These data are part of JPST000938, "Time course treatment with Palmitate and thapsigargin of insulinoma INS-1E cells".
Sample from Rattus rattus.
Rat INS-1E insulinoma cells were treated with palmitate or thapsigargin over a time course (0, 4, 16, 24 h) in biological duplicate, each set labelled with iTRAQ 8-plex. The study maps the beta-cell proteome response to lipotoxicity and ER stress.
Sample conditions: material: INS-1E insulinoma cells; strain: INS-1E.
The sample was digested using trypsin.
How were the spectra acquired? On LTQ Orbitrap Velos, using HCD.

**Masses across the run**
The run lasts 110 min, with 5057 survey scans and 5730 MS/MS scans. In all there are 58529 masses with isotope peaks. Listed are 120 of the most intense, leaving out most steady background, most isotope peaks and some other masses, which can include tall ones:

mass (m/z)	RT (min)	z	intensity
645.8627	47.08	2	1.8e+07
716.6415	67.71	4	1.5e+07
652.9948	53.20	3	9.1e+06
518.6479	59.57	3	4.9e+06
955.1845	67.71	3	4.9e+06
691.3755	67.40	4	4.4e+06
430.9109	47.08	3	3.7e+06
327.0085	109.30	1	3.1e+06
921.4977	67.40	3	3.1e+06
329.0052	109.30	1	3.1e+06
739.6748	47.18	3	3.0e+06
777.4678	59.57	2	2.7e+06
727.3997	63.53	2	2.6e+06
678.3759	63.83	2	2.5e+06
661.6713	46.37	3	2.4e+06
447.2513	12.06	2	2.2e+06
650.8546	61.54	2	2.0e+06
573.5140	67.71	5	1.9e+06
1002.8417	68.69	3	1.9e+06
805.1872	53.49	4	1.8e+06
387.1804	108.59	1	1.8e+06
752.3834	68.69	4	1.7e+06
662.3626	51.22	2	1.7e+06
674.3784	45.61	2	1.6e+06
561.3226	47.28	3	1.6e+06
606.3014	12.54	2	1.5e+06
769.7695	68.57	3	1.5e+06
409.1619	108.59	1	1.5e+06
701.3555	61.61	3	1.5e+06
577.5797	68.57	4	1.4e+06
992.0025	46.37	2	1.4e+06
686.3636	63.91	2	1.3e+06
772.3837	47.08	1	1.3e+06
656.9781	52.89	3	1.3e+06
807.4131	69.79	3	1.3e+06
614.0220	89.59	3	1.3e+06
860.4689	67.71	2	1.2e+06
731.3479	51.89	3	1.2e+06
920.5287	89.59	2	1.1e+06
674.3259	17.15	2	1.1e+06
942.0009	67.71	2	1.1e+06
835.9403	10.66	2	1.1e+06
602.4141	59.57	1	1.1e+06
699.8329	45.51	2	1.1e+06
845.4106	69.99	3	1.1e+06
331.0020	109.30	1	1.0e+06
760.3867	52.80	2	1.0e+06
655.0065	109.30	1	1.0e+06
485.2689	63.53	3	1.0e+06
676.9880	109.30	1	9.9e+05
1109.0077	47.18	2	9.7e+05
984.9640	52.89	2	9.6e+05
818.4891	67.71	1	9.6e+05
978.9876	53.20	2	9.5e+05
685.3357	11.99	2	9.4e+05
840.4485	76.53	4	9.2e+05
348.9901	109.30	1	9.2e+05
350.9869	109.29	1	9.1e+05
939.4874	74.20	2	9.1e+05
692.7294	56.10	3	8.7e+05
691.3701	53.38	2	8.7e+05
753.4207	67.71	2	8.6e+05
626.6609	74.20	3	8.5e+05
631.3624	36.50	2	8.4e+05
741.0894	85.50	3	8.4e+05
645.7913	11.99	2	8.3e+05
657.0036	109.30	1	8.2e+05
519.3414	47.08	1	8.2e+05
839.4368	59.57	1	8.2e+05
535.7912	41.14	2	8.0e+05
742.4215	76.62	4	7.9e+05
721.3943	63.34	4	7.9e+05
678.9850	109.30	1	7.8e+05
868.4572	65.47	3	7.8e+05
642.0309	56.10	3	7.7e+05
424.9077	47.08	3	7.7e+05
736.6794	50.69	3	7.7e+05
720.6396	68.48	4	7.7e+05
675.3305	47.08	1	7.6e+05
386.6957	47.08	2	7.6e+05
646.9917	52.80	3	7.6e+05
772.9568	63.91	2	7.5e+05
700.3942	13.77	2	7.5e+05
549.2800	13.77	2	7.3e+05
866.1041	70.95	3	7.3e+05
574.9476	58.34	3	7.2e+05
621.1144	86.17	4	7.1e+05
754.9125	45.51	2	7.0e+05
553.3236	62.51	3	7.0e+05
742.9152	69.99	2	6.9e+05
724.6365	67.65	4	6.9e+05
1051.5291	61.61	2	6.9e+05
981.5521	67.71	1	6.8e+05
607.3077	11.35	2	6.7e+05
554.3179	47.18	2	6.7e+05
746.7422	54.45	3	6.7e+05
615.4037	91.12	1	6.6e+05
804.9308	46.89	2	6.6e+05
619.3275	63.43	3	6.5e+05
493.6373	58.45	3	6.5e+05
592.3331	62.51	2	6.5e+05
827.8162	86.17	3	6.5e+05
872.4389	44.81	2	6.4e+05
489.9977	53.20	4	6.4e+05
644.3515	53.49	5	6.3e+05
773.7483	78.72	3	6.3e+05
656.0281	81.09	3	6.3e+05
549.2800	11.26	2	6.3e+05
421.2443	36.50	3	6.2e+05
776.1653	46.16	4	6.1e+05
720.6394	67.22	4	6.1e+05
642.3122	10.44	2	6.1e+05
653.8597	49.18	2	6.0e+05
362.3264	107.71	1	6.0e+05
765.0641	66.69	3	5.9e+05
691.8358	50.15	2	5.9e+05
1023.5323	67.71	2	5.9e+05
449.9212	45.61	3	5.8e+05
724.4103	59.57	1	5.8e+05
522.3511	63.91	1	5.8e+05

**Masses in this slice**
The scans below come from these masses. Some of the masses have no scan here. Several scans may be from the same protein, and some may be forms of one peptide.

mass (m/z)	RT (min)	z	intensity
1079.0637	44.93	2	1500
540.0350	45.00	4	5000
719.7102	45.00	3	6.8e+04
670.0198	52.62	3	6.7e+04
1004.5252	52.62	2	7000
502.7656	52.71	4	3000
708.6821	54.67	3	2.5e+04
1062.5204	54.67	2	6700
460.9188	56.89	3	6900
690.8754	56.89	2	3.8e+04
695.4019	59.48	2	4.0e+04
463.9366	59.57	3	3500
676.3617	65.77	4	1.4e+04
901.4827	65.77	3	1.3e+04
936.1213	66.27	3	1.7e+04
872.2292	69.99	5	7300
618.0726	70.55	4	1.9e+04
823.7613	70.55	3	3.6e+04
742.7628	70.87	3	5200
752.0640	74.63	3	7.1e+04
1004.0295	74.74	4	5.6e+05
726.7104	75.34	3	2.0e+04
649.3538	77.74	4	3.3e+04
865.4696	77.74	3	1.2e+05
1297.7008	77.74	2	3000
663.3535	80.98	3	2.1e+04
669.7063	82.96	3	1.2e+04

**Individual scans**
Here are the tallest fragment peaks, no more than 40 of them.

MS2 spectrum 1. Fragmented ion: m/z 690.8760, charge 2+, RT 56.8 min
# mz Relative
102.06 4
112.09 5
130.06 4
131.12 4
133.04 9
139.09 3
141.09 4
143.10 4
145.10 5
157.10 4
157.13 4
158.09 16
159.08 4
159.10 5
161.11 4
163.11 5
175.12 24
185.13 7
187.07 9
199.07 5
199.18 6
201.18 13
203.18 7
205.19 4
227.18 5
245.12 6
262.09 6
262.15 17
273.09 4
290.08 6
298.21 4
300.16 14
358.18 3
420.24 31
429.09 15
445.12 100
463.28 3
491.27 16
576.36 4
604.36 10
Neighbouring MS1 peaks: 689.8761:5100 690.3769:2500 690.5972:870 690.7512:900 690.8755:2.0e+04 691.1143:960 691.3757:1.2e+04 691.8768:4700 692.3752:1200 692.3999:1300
Peak identities: immonium E 102.06 | immonium R-NH3 112.09 | immonium C(cam) 133.04 | y1-NH3 158.09 | y1 175.12 | y2-NH3 245.12 | y2 262.15 | internal-ALL 298.21 | b1 420.24 | a2 463.28 | b2 491.27 | a3 576.36 | b3 604.36
Proposed sequence: [iTRAQ8plex]-DALLLC[Carbamidomethyl]ESR [firm]
Source protein: C-type mannose receptor 2 (Mrc2, Q4TU93, Rattus norvegicus)

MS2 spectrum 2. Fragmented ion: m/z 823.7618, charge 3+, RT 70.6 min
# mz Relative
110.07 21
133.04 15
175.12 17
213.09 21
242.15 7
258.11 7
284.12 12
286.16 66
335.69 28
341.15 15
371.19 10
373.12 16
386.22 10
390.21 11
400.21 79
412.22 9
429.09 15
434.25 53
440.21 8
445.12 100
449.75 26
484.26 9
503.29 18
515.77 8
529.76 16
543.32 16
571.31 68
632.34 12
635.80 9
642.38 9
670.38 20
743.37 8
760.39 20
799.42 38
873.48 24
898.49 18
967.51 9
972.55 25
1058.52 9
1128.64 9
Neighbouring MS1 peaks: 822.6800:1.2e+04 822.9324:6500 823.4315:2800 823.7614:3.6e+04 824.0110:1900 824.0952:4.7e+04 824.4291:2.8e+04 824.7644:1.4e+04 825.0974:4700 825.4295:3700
Peak identities: immonium H 110.07 | immonium C(cam) 133.04 | y1 175.12 | internal-PD 213.09 | internal-IQ 242.15 | internal-QE 258.11 | internal-PDA 284.12 | b2^2 286.16 | b3^2 335.69 | internal-PDAG 341.15 | internal-IQE 371.19 | internal-C[Carbamidomethyl]PD 373.12 | y3 390.21 | b4^2 400.21 | b1 434.25 | internal-PDAGV 440.21 | b5^2 449.75 | y4 503.29 | b6^2 529.76 | a2 543.32 | b2 571.31 | y5 632.34 | b8^2 635.80 | a3 642.38 | b3 670.38 | y6-NH3 743.37 | y6 760.39 | b4 799.42 | y7 873.48 | b5 898.49 | y8 972.55 | b6 1058.52 | y10 1128.64
Proposed sequence: [iTRAQ8plex]-EHVEVC[Carbamidomethyl]PDAGVVIQELSQR [firm]
Source protein: Protein arginine methyltransferase NDUFAF7, mitochondrial (Ndufaf7, Q5XI79, Rattus norvegicus)

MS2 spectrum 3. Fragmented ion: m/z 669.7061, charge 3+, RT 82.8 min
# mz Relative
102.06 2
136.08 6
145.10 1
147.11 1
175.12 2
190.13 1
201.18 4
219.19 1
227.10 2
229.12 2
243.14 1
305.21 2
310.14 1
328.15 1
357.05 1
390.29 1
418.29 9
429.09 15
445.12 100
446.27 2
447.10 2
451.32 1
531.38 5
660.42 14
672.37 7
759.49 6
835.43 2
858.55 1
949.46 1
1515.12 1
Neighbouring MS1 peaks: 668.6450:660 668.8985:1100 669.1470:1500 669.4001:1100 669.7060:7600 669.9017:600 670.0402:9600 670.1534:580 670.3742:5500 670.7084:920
Peak identities: immonium E 102.06 | immonium Y 136.08 | y1 175.12 | intact tag 305.21 | internal-PET-H2O 310.14 | internal-PET 328.15 | a1 390.29 | b1 418.29 | y4 446.27 | b2 531.38 | b3 660.42 | y6 672.37 | b4 759.49 | y7 835.43 | b5 858.55 | y8 949.46
Proposed sequence: [iTRAQ8plex]-IIEVVEANYPETLGR [firm]
Source protein: SEC14-like protein 1 (Sec14l1, A6HL08, Rattus norvegicus)

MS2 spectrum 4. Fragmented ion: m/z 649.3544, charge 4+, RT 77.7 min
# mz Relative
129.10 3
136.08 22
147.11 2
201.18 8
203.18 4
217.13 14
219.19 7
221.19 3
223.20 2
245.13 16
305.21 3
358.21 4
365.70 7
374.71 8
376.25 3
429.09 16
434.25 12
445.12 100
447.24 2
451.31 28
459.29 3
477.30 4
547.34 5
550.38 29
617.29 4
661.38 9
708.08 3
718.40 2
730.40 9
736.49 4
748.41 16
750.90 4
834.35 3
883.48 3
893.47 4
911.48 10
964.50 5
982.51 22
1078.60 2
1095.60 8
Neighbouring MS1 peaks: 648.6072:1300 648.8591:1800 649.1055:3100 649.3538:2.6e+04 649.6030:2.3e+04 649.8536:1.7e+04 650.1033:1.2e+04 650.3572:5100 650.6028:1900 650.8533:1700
Peak identities: immonium Y 136.08 | internal-PF-CO 217.13 | internal-PF 245.13 | intact tag 305.21 | internal-IPF 358.21 | b1 434.25 | y1 451.31 | b2 547.34 | y2 550.38 | internal-PFLGSD 617.29 | b3 661.38 | b4-H2O 730.40 | y4 736.49 | b4 748.41 | a5 883.48 | b5-H2O 893.47 | b5 911.48 | b6-H2O 964.50 | b6 982.51 | y8-CH4SO 1078.60 | b7 1095.60
Proposed sequence: [iTRAQ8plex]-ELNSYAIPFLGSDM[Oxidation]SVVK[iTRAQ8plex] [firm]
Source protein: Saccharopine dehydrogenase-like oxidoreductase (Sccpdh, Q6AY30, Rattus norvegicus)

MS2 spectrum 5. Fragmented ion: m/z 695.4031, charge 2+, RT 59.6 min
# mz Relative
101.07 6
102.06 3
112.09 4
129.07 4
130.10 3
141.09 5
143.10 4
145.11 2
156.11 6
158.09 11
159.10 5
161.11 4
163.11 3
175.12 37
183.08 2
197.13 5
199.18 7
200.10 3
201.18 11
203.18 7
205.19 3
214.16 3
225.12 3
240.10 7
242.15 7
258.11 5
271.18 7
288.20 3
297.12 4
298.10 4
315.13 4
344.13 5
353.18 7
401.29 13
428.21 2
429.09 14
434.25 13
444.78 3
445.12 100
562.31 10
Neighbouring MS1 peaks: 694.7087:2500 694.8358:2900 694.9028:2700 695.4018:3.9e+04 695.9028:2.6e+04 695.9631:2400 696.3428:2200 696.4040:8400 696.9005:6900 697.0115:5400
Peak identities: immonium Q 101.07 | immonium E 102.06 | immonium R-NH3 112.09 | y1-NH3 158.09 | y1 175.12 | y2-NH3 271.18 | y2 288.20 | internal-QAD 315.13 | y3 401.29 | internal-LQAD 428.21 | b1 434.25 | b2 562.31
Proposed sequence: [iTRAQ8plex]-EQLQADLLR [good]
Source protein: Janus kinase and microtubule-interacting protein 1 (Jakmip1, Q3SWS9, Rattus norvegicus)

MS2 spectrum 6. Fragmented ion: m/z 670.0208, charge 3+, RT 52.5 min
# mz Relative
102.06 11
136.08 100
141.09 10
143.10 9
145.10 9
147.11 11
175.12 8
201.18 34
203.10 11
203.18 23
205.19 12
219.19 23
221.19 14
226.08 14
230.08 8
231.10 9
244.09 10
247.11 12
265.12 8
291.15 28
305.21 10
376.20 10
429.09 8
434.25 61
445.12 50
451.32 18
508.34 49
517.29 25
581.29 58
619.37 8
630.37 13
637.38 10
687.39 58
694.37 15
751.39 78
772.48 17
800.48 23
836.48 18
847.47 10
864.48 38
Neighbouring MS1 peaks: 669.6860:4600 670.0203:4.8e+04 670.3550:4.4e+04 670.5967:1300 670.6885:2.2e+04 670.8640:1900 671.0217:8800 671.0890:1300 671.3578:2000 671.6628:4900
Peak identities: immonium E 102.06 | immonium Y 136.08 | internal-TE-CO 203.10 | internal-EN-H2O 226.08 | internal-TE 231.10 | internal-EN 244.09 | internal-YT-H2O 247.11 | internal-YT 265.12 | intact tag 305.21 | b1 434.25 | y1 451.32 | y2 508.34 | b2-CH4SO 517.29 | b2 581.29 | y3-H2O 619.37 | b3-CH4SO 630.37 | y3 637.38 | b4-CH4SO 687.39 | b3 694.37 | b4 751.39 | b5-CH4SO 800.48 | a5 836.48 | b5 864.48
Proposed sequence: [iTRAQ8plex]-EM[Oxidation]LGLYTENEGK[iTRAQ8plex] [firm]
Source protein: Heat shock 70 kDa protein 4 (Hspa4, O88600, Rattus norvegicus)

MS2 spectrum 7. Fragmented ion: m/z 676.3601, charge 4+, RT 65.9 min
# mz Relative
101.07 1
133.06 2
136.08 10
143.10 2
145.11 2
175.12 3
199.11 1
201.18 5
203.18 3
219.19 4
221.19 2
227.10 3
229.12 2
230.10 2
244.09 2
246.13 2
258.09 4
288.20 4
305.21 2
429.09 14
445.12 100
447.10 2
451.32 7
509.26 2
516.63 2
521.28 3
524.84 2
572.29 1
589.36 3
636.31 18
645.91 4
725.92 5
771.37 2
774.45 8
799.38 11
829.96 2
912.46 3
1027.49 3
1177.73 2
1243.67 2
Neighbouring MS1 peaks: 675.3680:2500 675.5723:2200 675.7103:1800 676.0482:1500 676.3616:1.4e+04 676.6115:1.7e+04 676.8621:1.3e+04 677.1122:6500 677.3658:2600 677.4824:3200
Peak identities: immonium Q 101.07 | immonium Y 136.08 | intact tag 305.21 | y1 451.32 | y10^3 516.63 | b2 521.28 | y6^2 524.84 | y7^2 589.36 | b3 636.31 | y8^2 645.91 | y9^2 725.92 | a4 771.37 | y10^2 774.45 | b4 799.38 | y11-NH3^2 829.96 | b5 912.46 | b6 1027.49 | y7 1177.73
Proposed sequence: [iTRAQ8plex]-TDDYLDQPC[Carbamidomethyl]LETINRIK[iTRAQ8plex] [firm]
Source protein: Rab GDP dissociation inhibitor alpha (Gdi1, P50398, Rattus norvegicus)

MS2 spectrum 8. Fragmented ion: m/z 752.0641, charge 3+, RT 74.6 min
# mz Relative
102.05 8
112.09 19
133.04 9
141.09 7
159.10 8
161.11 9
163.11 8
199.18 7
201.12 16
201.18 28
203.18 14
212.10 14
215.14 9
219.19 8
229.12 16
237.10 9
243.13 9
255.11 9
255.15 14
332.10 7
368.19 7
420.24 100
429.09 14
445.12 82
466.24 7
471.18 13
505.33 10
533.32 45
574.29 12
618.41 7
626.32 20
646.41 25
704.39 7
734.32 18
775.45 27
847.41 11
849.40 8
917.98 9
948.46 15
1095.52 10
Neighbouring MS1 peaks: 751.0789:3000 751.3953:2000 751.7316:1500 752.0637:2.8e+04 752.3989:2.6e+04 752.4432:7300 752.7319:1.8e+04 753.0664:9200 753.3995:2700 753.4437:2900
Peak identities: immonium E 102.05 | immonium R-NH3 112.09 | immonium C(cam) 133.04 | internal-TI 215.14 | y2-H2O 229.12 | internal-LE 243.13 | internal-C[Carbamidomethyl]GN 332.10 | b1 420.24 | a2 505.33 | b2 533.32 | y5 574.29 | a3 618.41 | y10^2 626.32 | b3 646.41 | b9^2 704.39 | y6 734.32 | b4 775.45 | y7 847.41 | y15^2 917.98 | y8 948.46 | y9 1095.52
Proposed sequence: [iTRAQ8plex]-DLLEIDRFTIC[Carbamidomethyl]GNRID [firm]
Source protein: Transmembrane anterior posterior transformation 1 (Tapt1, A0A8I6A632, Rattus norvegicus)

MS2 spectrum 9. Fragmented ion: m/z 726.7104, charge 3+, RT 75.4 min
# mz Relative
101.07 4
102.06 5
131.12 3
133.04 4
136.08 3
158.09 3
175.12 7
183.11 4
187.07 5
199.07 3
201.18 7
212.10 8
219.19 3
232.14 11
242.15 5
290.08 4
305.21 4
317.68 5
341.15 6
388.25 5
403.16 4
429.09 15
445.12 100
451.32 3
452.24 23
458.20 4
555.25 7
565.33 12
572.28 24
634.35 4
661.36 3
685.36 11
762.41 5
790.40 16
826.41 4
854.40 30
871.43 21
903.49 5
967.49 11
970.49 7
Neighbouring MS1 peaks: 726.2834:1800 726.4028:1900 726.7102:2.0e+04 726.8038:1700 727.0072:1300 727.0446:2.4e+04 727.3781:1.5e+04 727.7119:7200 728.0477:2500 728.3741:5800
Peak identities: immonium Q 101.07 | immonium E 102.06 | immonium C(cam) 133.04 | y1-NH3 158.09 | y1 175.12 | internal-GE 187.07 | internal-PN 212.10 | y2 232.14 | internal-LQ 242.15 | internal-C[Carbamidomethyl]E 290.08 | intact tag 305.21 | internal-PNE 341.15 | internal-LC[Carbamidomethyl]E 403.16 | b1 452.24 | y4-NH3 458.20 | y5-NH3 555.25 | b2 565.33 | y5 572.28 | b3-CH4SO 661.36 | y6 685.36 | b4-CH4SO 790.40 | a4 826.41 | b4 854.40 | y8 871.43 | b5-CH4SO 903.49 | b5 967.49 | y9 970.49
Proposed sequence: [iTRAQ8plex]-M[Oxidation]LC[Carbamidomethyl]EILQVGELPNEGR [firm]
Source protein: Engulfment and cell motility 2 (Elmo2, A0A8I6G6K9, Rattus norvegicus)

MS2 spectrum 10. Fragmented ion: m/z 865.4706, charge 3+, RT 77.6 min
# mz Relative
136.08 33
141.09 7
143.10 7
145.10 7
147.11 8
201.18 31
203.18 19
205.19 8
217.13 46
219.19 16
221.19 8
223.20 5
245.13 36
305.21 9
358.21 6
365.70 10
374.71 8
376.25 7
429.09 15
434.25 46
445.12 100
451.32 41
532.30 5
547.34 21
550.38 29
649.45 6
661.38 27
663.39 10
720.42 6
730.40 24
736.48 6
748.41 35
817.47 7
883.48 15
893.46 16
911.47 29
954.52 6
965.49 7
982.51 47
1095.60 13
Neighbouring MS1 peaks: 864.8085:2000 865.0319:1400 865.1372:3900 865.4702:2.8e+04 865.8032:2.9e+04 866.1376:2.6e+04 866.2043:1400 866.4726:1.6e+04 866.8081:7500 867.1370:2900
The same neutral mass as scan 4, at another charge and at about the same time. Shared peaks include scan 4's b3, b4, b5, b6, b7, y1, y2 and y4.
Peak identities: immonium Y 136.08 | internal-PF-CO 217.13 | internal-PF 245.13 | intact tag 305.21 | internal-IPF 358.21 | b1 434.25 | y1 451.32 | b2 547.34 | y2 550.38 | y3 649.45 | b3 661.38 | a4 720.42 | b4-H2O 730.40 | y4 736.48 | b4 748.41 | a5 883.48 | b5-H2O 893.46 | b5 911.47 | a6 954.52 | b6-NH3 965.49 | b6 982.51 | b7 1095.60
Proposed sequence: [iTRAQ8plex]-ELNSYAIPFLGSDM[Oxidation]SVVK[iTRAQ8plex] [firm]
Source protein: Saccharopine dehydrogenase-like oxidoreductase (Sccpdh, Q6AY30, Rattus norvegicus)

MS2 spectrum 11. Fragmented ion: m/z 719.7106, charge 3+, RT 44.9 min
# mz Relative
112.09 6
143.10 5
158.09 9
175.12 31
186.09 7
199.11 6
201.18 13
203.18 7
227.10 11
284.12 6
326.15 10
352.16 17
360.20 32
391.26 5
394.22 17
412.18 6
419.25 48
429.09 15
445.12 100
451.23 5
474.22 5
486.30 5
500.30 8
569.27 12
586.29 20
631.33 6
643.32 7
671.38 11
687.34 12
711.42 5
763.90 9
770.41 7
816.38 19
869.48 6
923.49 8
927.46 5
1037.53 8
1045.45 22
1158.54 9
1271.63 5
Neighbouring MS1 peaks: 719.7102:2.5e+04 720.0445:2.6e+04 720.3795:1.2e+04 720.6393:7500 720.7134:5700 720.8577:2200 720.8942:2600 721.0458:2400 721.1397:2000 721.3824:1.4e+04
Peak identities: immonium R-NH3 112.09 | y1-NH3 158.09 | y1 175.12 | internal-GQ 186.09 | internal-TP 199.11 | internal-PE 227.10 | internal-PEG 284.12 | y3 360.20 | a1 391.26 | b4^2 394.22 | internal-PEGQ 412.18 | b1 419.25 | b6^2 500.30 | y5-NH3 569.27 | y5 586.29 | b3 631.33 | b10^2 671.38 | y6 687.34 | y14^2 763.90 | b4-NH3 770.41 | y7 816.38 | b5-NH3 869.48 | y10 1045.45 | y11 1158.54 | y12 1271.63
Proposed sequence: [iTRAQ8plex]-NPDRVLIGGDETPEGQR [firm]
Source protein: UDP-glucose 6-dehydrogenase (Ugdh, O70199, Rattus norvegicus)

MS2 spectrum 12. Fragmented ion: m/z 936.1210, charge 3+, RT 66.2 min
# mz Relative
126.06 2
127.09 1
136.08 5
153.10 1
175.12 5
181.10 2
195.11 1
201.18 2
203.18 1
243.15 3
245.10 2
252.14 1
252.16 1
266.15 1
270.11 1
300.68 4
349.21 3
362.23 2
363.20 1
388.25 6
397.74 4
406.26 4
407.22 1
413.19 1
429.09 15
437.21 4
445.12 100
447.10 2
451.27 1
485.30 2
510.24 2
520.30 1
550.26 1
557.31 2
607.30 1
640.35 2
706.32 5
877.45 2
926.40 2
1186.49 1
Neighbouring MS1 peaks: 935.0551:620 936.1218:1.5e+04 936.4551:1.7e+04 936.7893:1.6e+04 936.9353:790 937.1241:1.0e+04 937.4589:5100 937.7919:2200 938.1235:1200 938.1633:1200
Peak identities: immonium Y 136.08 | y1 175.12 | b1 406.26 | y3 437.21 | b2-H2O 485.30 | y6 706.32 | y8 926.40 | y10 1186.49
Proposed sequence: [iTRAQ8plex]-TPPPPPAM[Oxidation]IPM[Oxidation]GPPYGYPGDFDR [good]
Source protein: Lipolysis-stimulated lipoprotein receptor (Lsr, Q9WU74, Rattus norvegicus)

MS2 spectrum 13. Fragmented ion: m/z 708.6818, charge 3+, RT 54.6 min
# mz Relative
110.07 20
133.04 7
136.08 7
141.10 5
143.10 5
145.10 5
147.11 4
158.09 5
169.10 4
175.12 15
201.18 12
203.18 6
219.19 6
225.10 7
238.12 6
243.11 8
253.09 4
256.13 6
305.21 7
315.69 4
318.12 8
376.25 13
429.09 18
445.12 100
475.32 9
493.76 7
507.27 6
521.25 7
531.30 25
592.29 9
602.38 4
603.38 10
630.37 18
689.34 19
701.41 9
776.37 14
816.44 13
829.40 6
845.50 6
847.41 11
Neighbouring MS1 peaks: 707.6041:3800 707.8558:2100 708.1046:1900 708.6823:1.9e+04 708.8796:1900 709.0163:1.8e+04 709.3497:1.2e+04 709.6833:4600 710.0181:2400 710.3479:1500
Peak identities: immonium C(cam) 133.04 | y1-NH3 158.09 | y1 175.12 | internal-ASP-H2O 238.12 | internal-ASP 256.13 | intact tag 305.21 | y2-NH3 318.12 | y4 521.25 | b2 531.30 | y5 592.29 | a3 602.38 | b3 630.37 | y6 689.34 | b4 701.41 | y7 776.37 | b5 816.44 | y8-H2O 829.40 | y8 847.41
Proposed sequence: [iTRAQ8plex]-PEVADTC[Carbamidomethyl]SLASPASVC[Carbamidomethyl]R [firm]
Source protein: Leukotriene A-4 hydrolase (Lta4h, P30349, Rattus norvegicus)

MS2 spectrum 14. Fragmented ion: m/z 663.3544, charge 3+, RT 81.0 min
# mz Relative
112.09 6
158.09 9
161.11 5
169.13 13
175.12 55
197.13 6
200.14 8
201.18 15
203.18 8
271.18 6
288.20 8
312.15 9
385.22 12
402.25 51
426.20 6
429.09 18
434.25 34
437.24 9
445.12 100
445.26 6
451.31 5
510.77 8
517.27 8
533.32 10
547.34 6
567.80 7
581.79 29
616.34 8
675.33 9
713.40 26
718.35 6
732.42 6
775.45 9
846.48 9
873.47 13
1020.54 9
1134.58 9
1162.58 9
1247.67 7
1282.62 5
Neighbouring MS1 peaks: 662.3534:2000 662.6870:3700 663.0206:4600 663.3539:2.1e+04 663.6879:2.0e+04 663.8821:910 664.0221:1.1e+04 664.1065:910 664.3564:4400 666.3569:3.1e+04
Peak identities: -
Proposed sequence: unassigned

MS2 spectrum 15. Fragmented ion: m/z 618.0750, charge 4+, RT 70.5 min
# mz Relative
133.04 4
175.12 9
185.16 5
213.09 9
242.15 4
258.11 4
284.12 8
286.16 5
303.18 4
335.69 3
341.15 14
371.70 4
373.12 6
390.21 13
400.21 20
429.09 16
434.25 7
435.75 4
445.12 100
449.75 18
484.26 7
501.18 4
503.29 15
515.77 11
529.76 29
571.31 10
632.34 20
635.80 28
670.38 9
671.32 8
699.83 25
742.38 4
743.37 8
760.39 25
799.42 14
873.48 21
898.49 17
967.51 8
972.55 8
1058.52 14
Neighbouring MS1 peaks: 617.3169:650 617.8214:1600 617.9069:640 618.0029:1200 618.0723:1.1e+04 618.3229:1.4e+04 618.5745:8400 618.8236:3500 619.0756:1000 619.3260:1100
The same neutral mass as scan 2, at another charge and at about the same time. The peaks in common include scan 2's b8^2, y1, y3, y4, y5, y6, y7 and y8.
Peak identities: immonium C(cam) 133.04 | y1 175.12 | internal-PD 213.09 | internal-IQ 242.15 | internal-QE 258.11 | internal-PDA 284.12 | b2^2 286.16 | y2 303.18 | b3^2 335.69 | internal-PDAG 341.15 | y6-H2O^2 371.70 | internal-C[Carbamidomethyl]PD 373.12 | y3 390.21 | b4^2 400.21 | b1 434.25 | b5^2 449.75 | y4 503.29 | b6^2 529.76 | b2 571.31 | y5 632.34 | b8^2 635.80 | b3 670.38 | b9^2 671.32 | b10^2 699.83 | y6-H2O 742.38 | y6-NH3 743.37 | y6 760.39 | b4 799.42 | y7 873.48 | b5 898.49 | y8 972.55 | b6 1058.52
Proposed sequence: [iTRAQ8plex]-EHVEVC[Carbamidomethyl]PDAGVVIQELSQR [firm]
Source protein: Protein arginine methyltransferase NDUFAF7, mitochondrial (Ndufaf7, Q5XI79, Rattus norvegicus)

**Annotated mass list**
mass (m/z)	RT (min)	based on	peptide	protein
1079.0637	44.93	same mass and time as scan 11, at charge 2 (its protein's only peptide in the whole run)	[iTRAQ8plex]-NPDRVLIGGDETPEGQR	Ugdh (rests on one peptide)
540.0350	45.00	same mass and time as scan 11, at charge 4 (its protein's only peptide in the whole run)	[iTRAQ8plex]-NPDRVLIGGDETPEGQR	Ugdh (rests on one peptide)
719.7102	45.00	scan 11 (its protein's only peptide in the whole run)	[iTRAQ8plex]-NPDRVLIGGDETPEGQR	Ugdh (rests on one peptide)
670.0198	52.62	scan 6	[iTRAQ8plex]-EM[Oxidation]LGLYTENEGK[iTRAQ8plex]	Hspa4
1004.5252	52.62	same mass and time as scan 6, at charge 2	[iTRAQ8plex]-EM[Oxidation]LGLYTENEGK[iTRAQ8plex]	Hspa4
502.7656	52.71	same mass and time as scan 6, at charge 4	[iTRAQ8plex]-EM[Oxidation]LGLYTENEGK[iTRAQ8plex]	Hspa4
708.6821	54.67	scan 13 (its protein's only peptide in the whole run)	[iTRAQ8plex]-PEVADTC[Carbamidomethyl]SLASPASVC[Carbamidomethyl]R	Lta4h (rests on one peptide)
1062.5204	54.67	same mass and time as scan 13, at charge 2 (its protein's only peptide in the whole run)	[iTRAQ8plex]-PEVADTC[Carbamidomethyl]SLASPASVC[Carbamidomethyl]R	Lta4h (rests on one peptide)
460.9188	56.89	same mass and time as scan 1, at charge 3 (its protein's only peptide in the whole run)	[iTRAQ8plex]-DALLLC[Carbamidomethyl]ESR	Mrc2 (rests on one peptide)
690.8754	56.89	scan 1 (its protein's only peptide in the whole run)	[iTRAQ8plex]-DALLLC[Carbamidomethyl]ESR	Mrc2 (rests on one peptide)
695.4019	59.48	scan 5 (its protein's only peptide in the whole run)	[iTRAQ8plex]-EQLQADLLR	Jakmip1 (rests on one peptide)
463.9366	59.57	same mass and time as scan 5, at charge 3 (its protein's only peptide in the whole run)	[iTRAQ8plex]-EQLQADLLR	Jakmip1 (rests on one peptide)
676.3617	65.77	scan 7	[iTRAQ8plex]-TDDYLDQPC[Carbamidomethyl]LETINRIK[iTRAQ8plex]	Gdi1
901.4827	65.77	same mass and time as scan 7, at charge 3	[iTRAQ8plex]-TDDYLDQPC[Carbamidomethyl]LETINRIK[iTRAQ8plex]	Gdi1
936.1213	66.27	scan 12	[iTRAQ8plex]-TPPPPPAM[Oxidation]IPM[Oxidation]GPPYGYPGDFDR	Lsr
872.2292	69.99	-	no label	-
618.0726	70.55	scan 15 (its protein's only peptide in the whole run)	[iTRAQ8plex]-EHVEVC[Carbamidomethyl]PDAGVVIQELSQR	Ndufaf7 (rests on one peptide)
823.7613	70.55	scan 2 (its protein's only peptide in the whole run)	[iTRAQ8plex]-EHVEVC[Carbamidomethyl]PDAGVVIQELSQR	Ndufaf7 (rests on one peptide)
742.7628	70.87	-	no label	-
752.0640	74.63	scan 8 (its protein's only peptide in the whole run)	[iTRAQ8plex]-DLLEIDRFTIC[Carbamidomethyl]GNRID	Tapt1 (rests on one peptide)
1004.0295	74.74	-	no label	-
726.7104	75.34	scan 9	[iTRAQ8plex]-M[Oxidation]LC[Carbamidomethyl]EILQVGELPNEGR	Elmo2
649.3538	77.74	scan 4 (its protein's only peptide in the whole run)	[iTRAQ8plex]-ELNSYAIPFLGSDM[Oxidation]SVVK[iTRAQ8plex]	Sccpdh (rests on one peptide)
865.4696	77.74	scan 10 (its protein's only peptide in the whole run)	[iTRAQ8plex]-ELNSYAIPFLGSDM[Oxidation]SVVK[iTRAQ8plex]	Sccpdh (rests on one peptide)
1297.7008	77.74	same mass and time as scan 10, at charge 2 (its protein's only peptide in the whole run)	[iTRAQ8plex]-ELNSYAIPFLGSDM[Oxidation]SVVK[iTRAQ8plex]	Sccpdh (rests on one peptide)
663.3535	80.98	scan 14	no label	-
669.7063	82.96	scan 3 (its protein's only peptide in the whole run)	[iTRAQ8plex]-IIEVVEANYPETLGR	Sec14l1 (rests on one peptide)